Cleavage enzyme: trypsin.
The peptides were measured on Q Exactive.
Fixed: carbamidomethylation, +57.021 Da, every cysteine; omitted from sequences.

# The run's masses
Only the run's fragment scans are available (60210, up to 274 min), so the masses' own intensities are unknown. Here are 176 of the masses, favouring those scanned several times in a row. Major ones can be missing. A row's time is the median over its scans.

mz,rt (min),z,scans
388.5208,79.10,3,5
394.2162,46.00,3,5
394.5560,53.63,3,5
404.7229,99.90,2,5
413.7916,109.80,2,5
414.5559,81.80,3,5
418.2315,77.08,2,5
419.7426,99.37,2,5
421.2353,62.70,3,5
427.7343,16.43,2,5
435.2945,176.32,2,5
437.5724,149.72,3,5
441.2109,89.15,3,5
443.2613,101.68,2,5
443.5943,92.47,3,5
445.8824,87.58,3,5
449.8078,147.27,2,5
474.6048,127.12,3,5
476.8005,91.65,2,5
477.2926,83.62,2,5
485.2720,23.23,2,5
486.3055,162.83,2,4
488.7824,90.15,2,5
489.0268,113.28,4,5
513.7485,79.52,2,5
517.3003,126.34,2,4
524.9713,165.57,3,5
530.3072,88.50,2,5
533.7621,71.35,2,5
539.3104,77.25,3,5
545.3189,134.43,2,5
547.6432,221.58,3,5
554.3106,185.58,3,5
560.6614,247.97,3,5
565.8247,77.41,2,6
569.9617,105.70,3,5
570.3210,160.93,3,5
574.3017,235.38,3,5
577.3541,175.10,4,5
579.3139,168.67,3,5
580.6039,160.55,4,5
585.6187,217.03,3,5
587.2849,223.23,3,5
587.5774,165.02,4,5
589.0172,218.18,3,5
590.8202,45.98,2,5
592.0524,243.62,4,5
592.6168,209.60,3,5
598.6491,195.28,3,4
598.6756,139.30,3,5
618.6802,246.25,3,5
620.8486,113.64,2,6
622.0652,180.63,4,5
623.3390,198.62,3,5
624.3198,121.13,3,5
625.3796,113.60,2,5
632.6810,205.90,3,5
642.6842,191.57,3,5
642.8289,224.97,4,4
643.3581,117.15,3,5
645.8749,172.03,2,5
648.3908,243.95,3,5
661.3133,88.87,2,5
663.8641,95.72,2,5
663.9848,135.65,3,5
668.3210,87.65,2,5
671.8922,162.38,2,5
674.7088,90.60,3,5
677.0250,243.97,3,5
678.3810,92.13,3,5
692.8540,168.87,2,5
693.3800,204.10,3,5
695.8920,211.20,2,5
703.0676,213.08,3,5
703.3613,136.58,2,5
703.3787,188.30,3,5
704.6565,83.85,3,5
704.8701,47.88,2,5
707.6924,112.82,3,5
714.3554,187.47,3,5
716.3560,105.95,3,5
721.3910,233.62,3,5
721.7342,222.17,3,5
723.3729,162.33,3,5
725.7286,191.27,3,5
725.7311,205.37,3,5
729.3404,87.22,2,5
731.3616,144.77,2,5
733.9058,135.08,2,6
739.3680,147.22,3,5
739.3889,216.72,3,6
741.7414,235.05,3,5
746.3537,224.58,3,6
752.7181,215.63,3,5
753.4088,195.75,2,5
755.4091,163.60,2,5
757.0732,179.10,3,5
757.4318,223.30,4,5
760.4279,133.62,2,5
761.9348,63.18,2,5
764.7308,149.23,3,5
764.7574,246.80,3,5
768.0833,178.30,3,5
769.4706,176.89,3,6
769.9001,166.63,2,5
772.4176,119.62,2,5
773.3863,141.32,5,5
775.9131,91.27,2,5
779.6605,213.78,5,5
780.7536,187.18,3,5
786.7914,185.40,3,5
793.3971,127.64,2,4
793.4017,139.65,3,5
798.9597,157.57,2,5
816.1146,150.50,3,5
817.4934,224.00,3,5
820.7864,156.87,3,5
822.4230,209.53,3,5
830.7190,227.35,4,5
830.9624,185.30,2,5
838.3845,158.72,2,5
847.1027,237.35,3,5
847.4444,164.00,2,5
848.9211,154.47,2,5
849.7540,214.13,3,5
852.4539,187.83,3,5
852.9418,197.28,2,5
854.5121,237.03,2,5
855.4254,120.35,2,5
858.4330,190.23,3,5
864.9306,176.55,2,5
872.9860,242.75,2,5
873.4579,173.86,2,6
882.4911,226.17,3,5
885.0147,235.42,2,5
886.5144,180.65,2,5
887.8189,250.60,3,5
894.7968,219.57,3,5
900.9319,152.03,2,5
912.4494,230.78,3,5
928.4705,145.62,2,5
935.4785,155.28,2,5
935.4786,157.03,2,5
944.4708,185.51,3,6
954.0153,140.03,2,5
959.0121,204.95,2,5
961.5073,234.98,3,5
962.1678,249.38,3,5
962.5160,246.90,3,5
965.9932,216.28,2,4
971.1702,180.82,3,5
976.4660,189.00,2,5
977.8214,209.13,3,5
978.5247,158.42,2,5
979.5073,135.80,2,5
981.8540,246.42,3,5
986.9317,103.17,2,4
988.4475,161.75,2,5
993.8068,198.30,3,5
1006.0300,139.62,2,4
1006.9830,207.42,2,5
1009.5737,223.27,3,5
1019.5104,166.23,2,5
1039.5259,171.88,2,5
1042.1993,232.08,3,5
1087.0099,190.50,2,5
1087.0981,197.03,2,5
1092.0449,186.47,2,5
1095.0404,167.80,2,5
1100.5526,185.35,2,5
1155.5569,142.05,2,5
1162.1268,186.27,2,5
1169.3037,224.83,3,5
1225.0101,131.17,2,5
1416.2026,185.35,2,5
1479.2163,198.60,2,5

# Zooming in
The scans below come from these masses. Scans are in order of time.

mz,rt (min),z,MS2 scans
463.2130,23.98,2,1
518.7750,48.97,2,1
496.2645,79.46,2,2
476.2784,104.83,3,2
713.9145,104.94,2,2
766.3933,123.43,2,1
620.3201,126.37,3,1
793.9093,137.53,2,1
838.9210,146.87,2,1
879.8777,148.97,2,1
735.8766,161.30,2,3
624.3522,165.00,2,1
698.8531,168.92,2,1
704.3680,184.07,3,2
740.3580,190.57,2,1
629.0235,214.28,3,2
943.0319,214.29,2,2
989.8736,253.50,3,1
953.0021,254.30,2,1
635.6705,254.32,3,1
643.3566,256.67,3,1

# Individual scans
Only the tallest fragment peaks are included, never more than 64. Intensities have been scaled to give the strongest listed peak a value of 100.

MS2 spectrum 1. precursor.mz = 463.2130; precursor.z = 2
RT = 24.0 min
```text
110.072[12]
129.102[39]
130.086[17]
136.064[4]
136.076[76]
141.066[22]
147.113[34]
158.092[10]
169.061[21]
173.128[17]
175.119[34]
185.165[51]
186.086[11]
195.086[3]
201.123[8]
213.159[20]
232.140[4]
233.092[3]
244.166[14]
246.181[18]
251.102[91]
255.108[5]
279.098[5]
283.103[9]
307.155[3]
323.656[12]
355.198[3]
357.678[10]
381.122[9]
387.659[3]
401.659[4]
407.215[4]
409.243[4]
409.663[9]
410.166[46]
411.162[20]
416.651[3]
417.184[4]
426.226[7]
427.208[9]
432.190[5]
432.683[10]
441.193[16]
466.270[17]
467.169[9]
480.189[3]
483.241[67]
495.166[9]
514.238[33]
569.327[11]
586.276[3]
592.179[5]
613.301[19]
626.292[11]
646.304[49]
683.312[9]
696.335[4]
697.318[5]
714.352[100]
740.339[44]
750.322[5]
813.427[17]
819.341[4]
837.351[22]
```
Interpretation: ANGGCGYVK - 0.99
Fragment matches: y1-H2O = 129.102, y1-NH3 = 130.086, Y immonium = 136.076, y1 = 147.113, a2 = 158.092, b2-NH3 = 169.061, b2 = 186.086, y2 = 246.181, b4-NH3 = 283.103, int. CGY = 381.122, y3 = 409.243, y4 = 466.270, int. CGYV = 480.189, y5 = 626.292, y6 = 683.312, y7 = 740.339, y8-NH3 = 837.351

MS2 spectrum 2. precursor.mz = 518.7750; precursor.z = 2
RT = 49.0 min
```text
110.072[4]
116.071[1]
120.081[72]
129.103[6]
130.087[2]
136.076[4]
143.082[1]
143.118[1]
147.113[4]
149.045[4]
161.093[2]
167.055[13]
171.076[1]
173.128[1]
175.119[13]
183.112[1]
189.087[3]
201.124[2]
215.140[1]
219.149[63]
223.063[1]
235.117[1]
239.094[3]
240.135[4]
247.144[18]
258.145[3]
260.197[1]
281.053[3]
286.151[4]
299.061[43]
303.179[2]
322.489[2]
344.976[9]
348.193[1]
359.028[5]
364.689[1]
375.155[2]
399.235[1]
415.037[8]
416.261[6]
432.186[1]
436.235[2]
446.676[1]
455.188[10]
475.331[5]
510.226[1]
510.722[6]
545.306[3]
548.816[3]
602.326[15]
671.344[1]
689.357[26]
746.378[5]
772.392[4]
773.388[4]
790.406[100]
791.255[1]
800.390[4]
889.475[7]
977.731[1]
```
Interpretation: FVTSGEIQR - 0.99
Fragment matches: F immonium = 120.081, int. TS-CO = 161.093, int. TS-H2O = 171.076, int. VT-CO = 173.128, y1 = 175.119, int. VT-H2O = 183.112, int. TS = 189.087, int. VT = 201.124, a2 = 219.149, b2 = 247.144, y2-NH3 = 286.151, y2 = 303.179, b3 = 348.193, y3-NH3 = 399.235, y3 = 416.261, y8-H2O++ = 436.235, y4 = 545.306, y5 = 602.326, y6-H2O = 671.344, y6 = 689.357, y7-H2O = 772.392, y7-NH3 = 773.388, y7 = 790.406, y8 = 889.475

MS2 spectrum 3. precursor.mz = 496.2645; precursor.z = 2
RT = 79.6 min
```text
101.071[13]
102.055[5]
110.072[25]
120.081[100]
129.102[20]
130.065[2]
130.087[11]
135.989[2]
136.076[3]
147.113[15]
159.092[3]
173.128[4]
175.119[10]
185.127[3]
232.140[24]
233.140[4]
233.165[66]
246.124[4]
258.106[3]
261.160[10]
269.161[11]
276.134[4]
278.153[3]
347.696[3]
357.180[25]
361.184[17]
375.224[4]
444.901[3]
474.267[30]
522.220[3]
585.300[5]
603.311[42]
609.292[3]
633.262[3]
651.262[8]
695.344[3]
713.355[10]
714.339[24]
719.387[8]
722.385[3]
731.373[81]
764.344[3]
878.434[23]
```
Interpretation: LFQELDAR - 0.99
Fragment matches: Q immonium = 101.071, E immonium = 102.055, F immonium = 120.081, y1 = 175.119, a2 = 233.165, int. QE = 258.106, b2 = 261.160, int. FQ = 276.134, y6-H2O++ = 357.180, y3 = 361.184, y4 = 474.267, y5-H2O = 585.300, y5 = 603.311, y6-H2O = 713.355, y6-NH3 = 714.339, y6 = 731.373, y7 = 878.434

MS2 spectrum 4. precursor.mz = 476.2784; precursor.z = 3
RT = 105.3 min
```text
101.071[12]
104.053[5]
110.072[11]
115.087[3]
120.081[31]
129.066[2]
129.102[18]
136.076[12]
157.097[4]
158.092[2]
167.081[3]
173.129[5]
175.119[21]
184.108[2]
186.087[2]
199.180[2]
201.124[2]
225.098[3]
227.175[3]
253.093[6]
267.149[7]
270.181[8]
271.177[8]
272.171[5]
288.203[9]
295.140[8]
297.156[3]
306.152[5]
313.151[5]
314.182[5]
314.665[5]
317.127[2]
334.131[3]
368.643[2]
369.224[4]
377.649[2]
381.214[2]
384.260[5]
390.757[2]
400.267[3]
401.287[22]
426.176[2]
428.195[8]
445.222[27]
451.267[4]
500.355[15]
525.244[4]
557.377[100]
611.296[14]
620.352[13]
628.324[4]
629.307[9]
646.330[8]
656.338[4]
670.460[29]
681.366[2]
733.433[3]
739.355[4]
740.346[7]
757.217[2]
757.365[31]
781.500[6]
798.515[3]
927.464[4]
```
Interpretation: none found

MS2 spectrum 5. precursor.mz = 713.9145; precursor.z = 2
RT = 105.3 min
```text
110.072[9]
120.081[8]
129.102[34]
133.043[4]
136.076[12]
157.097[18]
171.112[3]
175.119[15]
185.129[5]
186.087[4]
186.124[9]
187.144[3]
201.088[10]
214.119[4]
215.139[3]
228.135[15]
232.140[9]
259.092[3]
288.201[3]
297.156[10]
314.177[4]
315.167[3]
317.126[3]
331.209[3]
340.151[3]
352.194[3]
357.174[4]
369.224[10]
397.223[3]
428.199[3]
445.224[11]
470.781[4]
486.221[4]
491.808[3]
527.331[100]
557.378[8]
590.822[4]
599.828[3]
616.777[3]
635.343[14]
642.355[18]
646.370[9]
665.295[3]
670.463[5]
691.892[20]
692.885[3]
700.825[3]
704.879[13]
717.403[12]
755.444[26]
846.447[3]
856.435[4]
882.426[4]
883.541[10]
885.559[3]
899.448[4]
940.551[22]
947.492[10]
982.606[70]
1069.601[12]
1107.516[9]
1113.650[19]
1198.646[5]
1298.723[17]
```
Interpretation: no confident match

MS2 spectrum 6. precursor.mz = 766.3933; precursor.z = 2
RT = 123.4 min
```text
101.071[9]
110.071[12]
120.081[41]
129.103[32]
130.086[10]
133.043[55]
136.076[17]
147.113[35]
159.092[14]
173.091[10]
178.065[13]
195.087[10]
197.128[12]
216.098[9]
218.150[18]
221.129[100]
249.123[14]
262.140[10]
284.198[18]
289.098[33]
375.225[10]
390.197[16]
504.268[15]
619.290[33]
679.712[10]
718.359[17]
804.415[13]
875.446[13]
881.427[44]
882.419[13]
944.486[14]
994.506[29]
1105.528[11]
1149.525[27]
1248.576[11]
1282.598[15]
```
Interpretation: LGLVNCADSIVGDAK - 0.99
Fragment matches: y1-H2O = 129.103, y1-NH3 = 130.086, C(cam) immonium = 133.043, y1 = 147.113, y2 = 218.150, b3 = 284.198, y4 = 390.197, y8 = 804.415, y9 = 875.446, y11 = 1149.525, y12 = 1248.576

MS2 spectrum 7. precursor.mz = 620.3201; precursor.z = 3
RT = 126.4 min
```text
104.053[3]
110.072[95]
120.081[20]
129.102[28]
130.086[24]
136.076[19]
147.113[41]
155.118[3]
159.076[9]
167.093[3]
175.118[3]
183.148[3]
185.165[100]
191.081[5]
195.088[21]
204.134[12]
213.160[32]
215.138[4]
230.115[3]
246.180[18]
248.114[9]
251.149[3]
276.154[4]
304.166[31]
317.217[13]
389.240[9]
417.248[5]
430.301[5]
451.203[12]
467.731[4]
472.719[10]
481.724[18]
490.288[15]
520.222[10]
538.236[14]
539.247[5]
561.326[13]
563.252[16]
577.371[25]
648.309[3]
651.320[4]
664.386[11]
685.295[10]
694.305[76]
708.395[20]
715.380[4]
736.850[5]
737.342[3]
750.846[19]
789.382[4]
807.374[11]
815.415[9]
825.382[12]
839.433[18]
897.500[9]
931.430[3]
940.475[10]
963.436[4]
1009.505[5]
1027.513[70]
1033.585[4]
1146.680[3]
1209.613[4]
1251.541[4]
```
Interpretation: HGAGGASISSHYFDLLVK - 0.99
Fragment matches: H immonium = 110.072, F immonium = 120.081, y1-H2O = 129.102, y1-NH3 = 130.086, Y immonium = 136.076, y1 = 147.113, int. AS = 159.076, a2 = 167.093, int. LV-CO = 185.165, b2 = 195.088, int. LV = 213.160, y2 = 246.180, b3-H2O = 248.114, b6 = 451.203, b11-H2O++ = 472.719, b11++ = 481.724, b7-H2O = 520.222, b7 = 538.236, int. YFDL = 539.247, b12++ = 563.252, b8 = 651.320, b14-H2O++ = 685.295, b14++ = 694.305, b15++ = 750.846, b16++ = 807.374, b10 = 825.382, y7 = 897.500

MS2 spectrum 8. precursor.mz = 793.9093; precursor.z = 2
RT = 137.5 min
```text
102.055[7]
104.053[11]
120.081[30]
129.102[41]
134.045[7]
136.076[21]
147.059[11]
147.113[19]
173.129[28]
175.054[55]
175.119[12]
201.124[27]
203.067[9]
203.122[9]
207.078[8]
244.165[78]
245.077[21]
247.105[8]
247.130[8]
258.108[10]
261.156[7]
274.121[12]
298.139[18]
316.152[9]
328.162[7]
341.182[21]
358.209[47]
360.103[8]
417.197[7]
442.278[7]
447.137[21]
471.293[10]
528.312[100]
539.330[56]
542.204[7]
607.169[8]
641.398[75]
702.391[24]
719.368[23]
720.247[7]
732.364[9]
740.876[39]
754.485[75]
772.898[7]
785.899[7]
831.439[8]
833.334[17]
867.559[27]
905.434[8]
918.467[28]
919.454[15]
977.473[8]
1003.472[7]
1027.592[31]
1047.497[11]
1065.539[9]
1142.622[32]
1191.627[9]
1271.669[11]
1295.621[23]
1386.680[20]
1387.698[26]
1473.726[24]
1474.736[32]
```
Interpretation: ISDEDCLLLGLNPK - 0.99
Fragment matches: E immonium = 102.055, y1-H2O = 129.102, y1 = 147.113, a2 = 173.129, b2 = 201.124, int. SD = 203.067, y2 = 244.165, int. DE = 245.077, int. CL = 274.121, b3-H2O = 298.139, b3 = 316.152, y3-NH3 = 341.182, y3 = 358.209, int. DED = 360.103, int. SDED = 447.137, y4 = 471.293, y5 = 528.312, b5-H2O = 542.204, y6 = 641.398, b6 = 720.247, y7 = 754.485, b7 = 833.334, y8 = 867.559, y9 = 1027.592, y10 = 1142.622, y11 = 1271.669, y12 = 1386.680, y13 = 1473.726, y13 13C = 1474.736

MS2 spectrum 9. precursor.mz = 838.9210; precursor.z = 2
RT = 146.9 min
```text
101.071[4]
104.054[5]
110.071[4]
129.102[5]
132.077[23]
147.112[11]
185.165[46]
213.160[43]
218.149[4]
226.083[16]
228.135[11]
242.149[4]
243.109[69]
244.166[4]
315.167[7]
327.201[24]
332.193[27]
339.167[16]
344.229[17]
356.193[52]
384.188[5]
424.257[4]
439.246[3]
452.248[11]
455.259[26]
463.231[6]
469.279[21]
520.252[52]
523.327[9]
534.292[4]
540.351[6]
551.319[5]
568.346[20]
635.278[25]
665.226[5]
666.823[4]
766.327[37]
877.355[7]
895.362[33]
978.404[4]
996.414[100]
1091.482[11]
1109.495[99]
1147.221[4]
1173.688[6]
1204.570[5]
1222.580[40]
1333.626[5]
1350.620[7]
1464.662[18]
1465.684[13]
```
Interpretation: VLNQLLTEMDGMNAK - 0.99
Fragment matches: Q immonium = 101.071, M immonium = 104.054, y1-H2O = 129.102, y1 = 147.112, a2 = 185.165, b2 = 213.160, y2 = 218.149, int. LN = 228.135, int. QL = 242.149, int. NQ = 243.109, y3-NH3 = 315.167, b3 = 327.201, y3 = 332.193, int. LNQ = 356.193, b4 = 455.259, y4 = 463.231, int. LNQL = 469.279, y5 = 520.252, a5 = 540.351, b5-NH3 = 551.319, b5 = 568.346, y6 = 635.278, y12-H2O++ = 666.823, y7 = 766.327, y8-H2O = 877.355, y8 = 895.362, y9-H2O = 978.404, y9 = 996.414, y10-H2O = 1091.482, y10 = 1109.495, y11-H2O = 1204.570, y11 = 1222.580, y12-NH3 = 1333.626, y12 = 1350.620, y13 = 1464.662

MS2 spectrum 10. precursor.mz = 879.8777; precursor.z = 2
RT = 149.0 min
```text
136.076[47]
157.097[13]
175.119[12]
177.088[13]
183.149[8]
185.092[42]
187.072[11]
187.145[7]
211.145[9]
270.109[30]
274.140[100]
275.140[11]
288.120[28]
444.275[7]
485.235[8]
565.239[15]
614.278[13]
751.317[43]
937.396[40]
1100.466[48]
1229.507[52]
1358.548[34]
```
Interpretation: GETLEEYWWCTER - 0.99
Fragment matches: Y immonium = 136.076, y1 = 175.119, b2 = 187.072, b3-H2O = 270.109, b3 = 288.120, y4 = 565.239, y5 = 751.317, y6 = 937.396, y7 = 1100.466, y8 = 1229.507, y9 = 1358.548

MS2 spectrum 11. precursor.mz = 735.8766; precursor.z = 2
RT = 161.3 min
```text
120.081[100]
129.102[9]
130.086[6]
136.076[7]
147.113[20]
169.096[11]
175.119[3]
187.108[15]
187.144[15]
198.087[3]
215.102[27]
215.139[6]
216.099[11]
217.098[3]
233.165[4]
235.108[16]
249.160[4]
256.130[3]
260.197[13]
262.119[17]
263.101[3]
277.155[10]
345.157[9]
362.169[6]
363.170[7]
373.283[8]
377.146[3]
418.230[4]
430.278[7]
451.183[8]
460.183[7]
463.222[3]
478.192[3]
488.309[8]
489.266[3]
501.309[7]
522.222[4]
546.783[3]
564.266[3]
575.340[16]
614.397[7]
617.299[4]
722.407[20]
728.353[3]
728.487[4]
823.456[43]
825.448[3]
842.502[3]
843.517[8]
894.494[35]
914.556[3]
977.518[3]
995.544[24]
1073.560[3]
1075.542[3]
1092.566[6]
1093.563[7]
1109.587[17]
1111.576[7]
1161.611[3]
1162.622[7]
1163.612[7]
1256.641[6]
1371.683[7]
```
Interpretation: VDFNTATFSDILK - 0.99
Fragment matches: F immonium = 120.081, y1-H2O = 129.102, y1-NH3 = 130.086, y1 = 147.113, a2 = 187.108, int. NT-H2O = 198.087, b2 = 215.102, int. NT = 216.099, int. FS-H2O = 217.098, int. FS = 235.108, y2 = 260.197, int. FN = 262.119, int. DF = 263.101, int. FNT-H2O = 345.157, b3 = 362.169, int. FNT = 363.170, y3 = 373.283, int. DFN = 377.146, int. TFSD = 451.183, int. FSDI = 463.222, int. DFNT = 478.192, y4 = 488.309, y9-H2O++ = 489.266, y10-NH3++ = 546.783, y5 = 575.340, y6 = 722.407, y7 = 823.456, y8 = 894.494, y9-H2O = 977.518, y9 = 995.544, y10-NH3 = 1092.566, y10-NH3 13C = 1093.563, y10 = 1109.587, y11 = 1256.641, y12 = 1371.683

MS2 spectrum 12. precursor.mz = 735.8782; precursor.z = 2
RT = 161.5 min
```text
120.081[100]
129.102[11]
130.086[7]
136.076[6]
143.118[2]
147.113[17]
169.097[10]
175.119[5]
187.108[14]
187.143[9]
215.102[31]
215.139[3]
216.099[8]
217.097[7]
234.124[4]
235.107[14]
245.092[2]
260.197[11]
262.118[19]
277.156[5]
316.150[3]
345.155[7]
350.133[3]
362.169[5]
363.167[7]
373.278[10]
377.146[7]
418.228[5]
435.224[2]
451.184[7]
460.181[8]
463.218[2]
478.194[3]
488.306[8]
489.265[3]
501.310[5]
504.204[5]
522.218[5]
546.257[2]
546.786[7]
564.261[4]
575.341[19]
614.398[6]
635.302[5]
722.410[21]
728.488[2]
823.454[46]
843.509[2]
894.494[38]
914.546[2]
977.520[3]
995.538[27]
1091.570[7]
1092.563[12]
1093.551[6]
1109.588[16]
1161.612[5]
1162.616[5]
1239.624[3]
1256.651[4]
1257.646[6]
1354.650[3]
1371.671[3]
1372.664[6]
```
Same precursor as scan 11 and at about the same time. Shared peaks include scan 11's y5, y6, y7, y8, y9, y10, y11 and y12.
Interpretation: VDFNTATFSDILK - 0.99
Fragment matches: F immonium = 120.081, y1-H2O = 129.102, y1-NH3 = 130.086, y1 = 147.113, a2 = 187.108, b2 = 215.102, int. NT = 216.099, int. FS-H2O = 217.097, int. FN-CO = 234.124, int. FS = 235.107, y2 = 260.197, int. FN = 262.118, int. SDI = 316.150, int. FNT-H2O = 345.155, int. FSD = 350.133, b3 = 362.169, int. FNT = 363.167, y3 = 373.278, int. DFN = 377.146, int. TFSD = 451.184, int. FSDI = 463.218, int. DFNT = 478.194, y4 = 488.306, y9-H2O++ = 489.265, y10-NH3++ = 546.786, y5 = 575.341, y6 = 722.410, y7 = 823.454, y8 = 894.494, y9-H2O = 977.520, y9 = 995.538, y10-H2O = 1091.570, y10-NH3 = 1092.563, y10 = 1109.588, y11-NH3 = 1239.624, y11 = 1256.651, y11 13C = 1257.646, y12-NH3 = 1354.650, y12 = 1371.671

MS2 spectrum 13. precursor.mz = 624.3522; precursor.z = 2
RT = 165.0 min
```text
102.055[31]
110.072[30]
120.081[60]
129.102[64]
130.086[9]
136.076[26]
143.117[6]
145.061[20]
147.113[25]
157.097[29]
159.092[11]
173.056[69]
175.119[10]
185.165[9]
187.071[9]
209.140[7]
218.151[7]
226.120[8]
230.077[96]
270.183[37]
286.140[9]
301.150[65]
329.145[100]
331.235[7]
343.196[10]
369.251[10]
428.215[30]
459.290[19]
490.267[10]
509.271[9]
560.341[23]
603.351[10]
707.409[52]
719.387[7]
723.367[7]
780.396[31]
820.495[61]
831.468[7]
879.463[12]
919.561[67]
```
Interpretation: [Carbamyl]-EGVVIFTGALAK - 0.90
Fragment matches: E immonium = 102.055, F immonium = 120.081, y1-H2O = 129.102, y1-NH3 = 130.086, a1 = 145.061, y1 = 147.113, int. GV = 157.097, b1 = 173.056, y2 = 218.151, b2 = 230.077, a3 = 301.150, b3 = 329.145, y3 = 331.235, int. TGAL = 343.196, int. GVVI = 369.251, b4 = 428.215, y5 = 459.290, y6 = 560.341, y7 = 707.409, y8 = 820.495, y9 = 919.561

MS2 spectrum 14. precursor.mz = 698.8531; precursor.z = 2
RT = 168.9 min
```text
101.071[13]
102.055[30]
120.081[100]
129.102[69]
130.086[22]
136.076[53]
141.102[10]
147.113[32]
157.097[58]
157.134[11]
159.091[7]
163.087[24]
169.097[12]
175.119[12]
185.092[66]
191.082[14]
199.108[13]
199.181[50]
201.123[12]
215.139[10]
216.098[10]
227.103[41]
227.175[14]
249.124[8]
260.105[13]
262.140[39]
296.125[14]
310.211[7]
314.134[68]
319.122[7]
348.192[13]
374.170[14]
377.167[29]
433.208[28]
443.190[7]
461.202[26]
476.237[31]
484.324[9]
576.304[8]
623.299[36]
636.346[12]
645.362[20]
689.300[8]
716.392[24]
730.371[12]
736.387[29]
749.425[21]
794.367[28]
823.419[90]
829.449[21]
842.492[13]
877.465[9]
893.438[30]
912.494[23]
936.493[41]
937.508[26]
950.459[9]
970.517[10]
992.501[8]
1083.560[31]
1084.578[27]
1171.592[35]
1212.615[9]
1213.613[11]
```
Interpretation: SPEFISLFVDDK - 0.99
Fragment matches: E immonium = 102.055, F immonium = 120.081, y1-H2O = 129.102, y1-NH3 = 130.086, y1 = 147.113, a2 = 157.097, b2 = 185.092, int. PE-CO = 199.108, int. IS = 201.123, int. PE = 227.103, y2 = 262.140, b3-H2O = 296.125, b3 = 314.134, int. FIS = 348.192, int. PEF = 374.170, y3 = 377.167, a4 = 433.208, b4-H2O = 443.190, b4 = 461.202, y4 = 476.237, y5 = 623.299, y6 = 736.387, y7 = 823.419, y10 = 1212.615, y10 13C = 1213.613

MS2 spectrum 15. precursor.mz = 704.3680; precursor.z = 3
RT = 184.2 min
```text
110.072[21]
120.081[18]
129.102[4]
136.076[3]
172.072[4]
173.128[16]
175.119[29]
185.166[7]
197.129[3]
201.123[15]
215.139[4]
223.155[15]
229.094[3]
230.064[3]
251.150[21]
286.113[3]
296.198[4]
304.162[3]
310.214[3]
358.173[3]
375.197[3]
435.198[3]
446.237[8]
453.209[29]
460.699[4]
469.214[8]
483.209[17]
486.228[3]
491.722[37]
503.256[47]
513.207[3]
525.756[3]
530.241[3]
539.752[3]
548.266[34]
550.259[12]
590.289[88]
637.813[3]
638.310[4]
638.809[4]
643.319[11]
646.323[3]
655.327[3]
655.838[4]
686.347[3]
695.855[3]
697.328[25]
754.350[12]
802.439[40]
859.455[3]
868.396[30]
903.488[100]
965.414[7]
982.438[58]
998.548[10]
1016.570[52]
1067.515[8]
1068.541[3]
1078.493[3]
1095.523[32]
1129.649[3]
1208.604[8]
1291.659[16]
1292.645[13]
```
Interpretation: HLSDPFGNNLLTVISGAAER - 0.99
Fragment matches: H immonium = 110.072, F immonium = 120.081, int. GN = 172.072, int. LS-CO = 173.128, y1 = 175.119, int. LT-H2O = 197.129, int. LS = 201.123, int. LT = 215.139, a2 = 223.155, int. NN = 229.094, b2 = 251.150, int. GNN = 286.113, y2 = 304.162, y3-NH3 = 358.173, y3 = 375.197, b4-H2O = 435.198, y4 = 446.237, b4 = 453.209, b9-NH3++ = 483.209, y5-NH3 = 486.228, b9++ = 491.722, y5 = 503.256, b10-NH3++ = 539.752, b10++ = 548.266, b5 = 550.259, y6 = 590.289, int. PFGNNL = 643.319, b12-H2O++ = 646.323, b12++ = 655.327, y7-NH3 = 686.347, b13-H2O++ = 695.855, b6 = 697.328, b7 = 754.350, y8 = 802.439, b8 = 868.396, y9 = 903.488, b9-NH3 = 965.414, b9 = 982.438, y10 = 1016.570, b10-NH3 = 1078.493, b10 = 1095.523, y11 = 1129.649, b11 = 1208.604

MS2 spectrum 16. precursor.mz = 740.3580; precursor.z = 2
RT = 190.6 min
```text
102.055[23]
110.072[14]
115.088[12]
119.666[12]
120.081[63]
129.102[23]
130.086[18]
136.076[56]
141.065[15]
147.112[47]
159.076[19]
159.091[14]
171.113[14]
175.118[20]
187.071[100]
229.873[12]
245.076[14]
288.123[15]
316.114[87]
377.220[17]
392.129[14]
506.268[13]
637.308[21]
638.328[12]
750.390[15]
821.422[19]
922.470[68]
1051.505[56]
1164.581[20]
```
Interpretation: ADELETALMEMVK - 0.99
Fragment matches: E immonium = 102.055, y1-H2O = 129.102, y1-NH3 = 130.086, y1 = 147.112, a2 = 159.076, b2 = 187.071, int. DE = 245.076, a3 = 288.123, b3 = 316.114, y3 = 377.220, int. MEM = 392.129, y4 = 506.268, y5 = 637.308, y11-H2O++ = 638.328, y6 = 750.390, y7 = 821.422, y8 = 922.470, y9 = 1051.505, y10 = 1164.581

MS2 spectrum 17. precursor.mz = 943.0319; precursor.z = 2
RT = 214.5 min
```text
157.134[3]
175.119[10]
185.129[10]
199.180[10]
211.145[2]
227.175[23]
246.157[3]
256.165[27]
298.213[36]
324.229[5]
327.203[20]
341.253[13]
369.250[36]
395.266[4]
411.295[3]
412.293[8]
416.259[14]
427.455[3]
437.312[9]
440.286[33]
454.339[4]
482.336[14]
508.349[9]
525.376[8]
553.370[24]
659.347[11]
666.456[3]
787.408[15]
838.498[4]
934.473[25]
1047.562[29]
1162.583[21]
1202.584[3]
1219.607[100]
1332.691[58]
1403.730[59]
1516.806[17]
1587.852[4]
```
Interpretation: LLAALALGDLFQNEGLAR - 0.99
Fragment matches: int. LA-CO = 157.134, y1 = 175.119, int. LA = 185.129, a2 = 199.180, b2 = 227.175, y2 = 246.157, int. LAA = 256.165, b3 = 298.213, int. AALA = 327.203, a4 = 341.253, b4 = 369.250, y4 = 416.259, a5 = 454.339, b5 = 482.336, a6 = 525.376, b6 = 553.370, y6 = 659.347, b7 = 666.456, y7 = 787.408, b9 = 838.498, y8 = 934.473, y9 = 1047.562, y10 = 1162.583, y11-NH3 = 1202.584, y11 = 1219.607, y12 = 1332.691, y13 = 1403.730, y14 = 1516.806, y15 = 1587.852

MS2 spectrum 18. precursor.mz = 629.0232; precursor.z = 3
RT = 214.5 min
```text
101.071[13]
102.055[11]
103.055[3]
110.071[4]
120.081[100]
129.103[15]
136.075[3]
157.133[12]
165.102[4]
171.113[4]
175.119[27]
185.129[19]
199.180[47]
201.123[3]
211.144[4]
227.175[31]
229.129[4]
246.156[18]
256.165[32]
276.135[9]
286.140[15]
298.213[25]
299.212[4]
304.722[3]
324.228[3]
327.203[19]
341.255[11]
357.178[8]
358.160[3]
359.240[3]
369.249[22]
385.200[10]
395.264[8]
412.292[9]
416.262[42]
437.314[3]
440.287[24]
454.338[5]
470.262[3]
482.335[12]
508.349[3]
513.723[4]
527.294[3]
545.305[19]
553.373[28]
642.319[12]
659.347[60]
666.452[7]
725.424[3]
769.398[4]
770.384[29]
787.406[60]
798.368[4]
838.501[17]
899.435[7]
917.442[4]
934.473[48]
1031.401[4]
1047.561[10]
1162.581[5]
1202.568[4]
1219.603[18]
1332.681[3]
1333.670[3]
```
Same neutral mass as scan 17, at another charge and at about the same time. Shared peaks include that scan's y4, y6, y7, y8, y9, y10, y11 and y12.
Interpretation: LLAALALGDLFQNEGLAR - 0.99
Fragment matches: Q immonium = 101.071, E immonium = 102.055, F immonium = 120.081, int. LA-CO = 157.133, int. LG = 171.113, y1 = 175.119, int. LA = 185.129, a2 = 199.180, b2 = 227.175, y2-NH3 = 229.129, y2 = 246.156, int. LAA = 256.165, int. FQ = 276.135, int. LGD = 286.140, b3 = 298.213, int. AALA = 327.203, a4 = 341.255, int. ALGD = 357.178, y3 = 359.240, b4 = 369.249, y7-H2O++ = 385.200, y4 = 416.262, a5 = 454.338, b5 = 482.335, y5-H2O = 527.294, y5 = 545.305, b6 = 553.373, y6-NH3 = 642.319, y6 = 659.347, b7 = 666.452, y7-H2O = 769.398, y7-NH3 = 770.384, y7 = 787.406, b9 = 838.501, y8-NH3 = 917.442, y8 = 934.473, y9 = 1047.561, y10 = 1162.581, y11 = 1219.603, y12 = 1332.681

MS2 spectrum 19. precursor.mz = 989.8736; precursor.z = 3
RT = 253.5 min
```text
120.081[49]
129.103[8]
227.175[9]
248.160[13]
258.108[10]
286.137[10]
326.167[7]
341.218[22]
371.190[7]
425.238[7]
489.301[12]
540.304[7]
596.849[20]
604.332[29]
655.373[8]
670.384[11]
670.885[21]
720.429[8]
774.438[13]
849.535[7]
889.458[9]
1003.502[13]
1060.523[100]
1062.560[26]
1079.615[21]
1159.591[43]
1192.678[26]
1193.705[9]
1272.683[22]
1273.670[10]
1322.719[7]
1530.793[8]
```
Interpretation: LINLNSPDLVLFVGEALVGNDAVDQLTK - 0.99
Fragment matches: F immonium = 120.081, y1-H2O = 129.103, b2 = 227.175, y2 = 248.160, int. GEA = 258.108, int. VGE = 286.137, b3 = 341.218, int. GEAL = 371.190, int. PDLV = 425.238, y4 = 489.301, y5 = 604.332, b6 = 655.373, y7 = 774.438, y8 = 889.458, y9 = 1003.502, y10 = 1060.523, b10 = 1079.615, y11 = 1159.591, b11 = 1192.678, y12 = 1272.683, b12-NH3 = 1322.719

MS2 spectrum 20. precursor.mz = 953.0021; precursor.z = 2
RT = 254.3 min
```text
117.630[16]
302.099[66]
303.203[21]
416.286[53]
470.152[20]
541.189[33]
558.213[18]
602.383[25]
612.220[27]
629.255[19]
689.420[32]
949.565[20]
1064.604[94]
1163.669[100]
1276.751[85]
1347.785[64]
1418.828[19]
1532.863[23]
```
Interpretation: DGEANAALVDFISSVLGVK - 0.99
Fragment matches: b3 = 302.099, y3 = 303.203, y4 = 416.286, b5-NH3 = 470.152, b6-NH3 = 541.189, b6 = 558.213, y6 = 602.383, b7-NH3 = 612.220, b7 = 629.255, y7 = 689.420, y9 = 949.565, y10 = 1064.604, y11 = 1163.669, y12 = 1276.751, y13 = 1347.785, y14 = 1418.828, y15 = 1532.863

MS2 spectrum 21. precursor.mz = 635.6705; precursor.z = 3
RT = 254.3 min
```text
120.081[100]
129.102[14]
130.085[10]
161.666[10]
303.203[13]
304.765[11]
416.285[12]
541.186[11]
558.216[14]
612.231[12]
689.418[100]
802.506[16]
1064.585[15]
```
The same neutral mass as scan 20, at another charge and at about the same time. Shared peaks include that scan's b6, y3, y4, y7 and y10.
Interpretation: DGEANAALVDFISSVLGVK - 0.90
Fragment matches: F immonium = 120.081, y1-H2O = 129.102, y1-NH3 = 130.085, y3 = 303.203, y4 = 416.285, b6-NH3 = 541.186, b6 = 558.216, b7-NH3 = 612.231, y7 = 689.418, y8 = 802.506, y10 = 1064.585

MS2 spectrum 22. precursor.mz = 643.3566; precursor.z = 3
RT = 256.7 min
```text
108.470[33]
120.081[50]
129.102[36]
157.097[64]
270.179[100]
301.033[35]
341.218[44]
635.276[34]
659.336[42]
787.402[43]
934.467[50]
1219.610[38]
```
Interpretation: [Carbamyl]-LLAALALGDLFQNEGLAR - 0.35
Fragment matches: F immonium = 120.081, a1 = 129.102, b1 = 157.097, b2 = 270.179, b3 = 341.218, y6 = 659.336, y7 = 787.402, y8 = 934.467, y11 = 1219.610

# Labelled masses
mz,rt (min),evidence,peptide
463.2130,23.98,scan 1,ANGGCGYVK
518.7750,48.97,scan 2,FVTSGEIQR
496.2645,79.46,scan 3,LFQELDAR
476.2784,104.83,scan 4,unlabelled
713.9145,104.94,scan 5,unlabelled
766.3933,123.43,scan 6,LGLVNCADSIVGDAK
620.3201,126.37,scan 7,HGAGGASISSHYFDLLVK
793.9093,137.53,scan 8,ISDEDCLLLGLNPK
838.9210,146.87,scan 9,VLNQLLTEMDGMNAK
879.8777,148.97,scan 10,GETLEEYWWCTER
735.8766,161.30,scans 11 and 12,VDFNTATFSDILK
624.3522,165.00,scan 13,[Carbamyl]-EGVVIFTGALAK
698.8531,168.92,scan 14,SPEFISLFVDDK
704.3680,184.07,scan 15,HLSDPFGNNLLTVISGAAER
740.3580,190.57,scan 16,ADELETALMEMVK
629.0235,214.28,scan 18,LLAALALGDLFQNEGLAR
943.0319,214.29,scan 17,LLAALALGDLFQNEGLAR
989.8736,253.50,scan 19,LINLNSPDLVLFVGEALVGNDAVDQLTK
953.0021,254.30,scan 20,DGEANAALVDFISSVLGVK
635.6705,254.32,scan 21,DGEANAALVDFISSVLGVK
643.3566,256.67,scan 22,[Carbamyl]-LLAALALGDLFQNEGLAR (only a guess)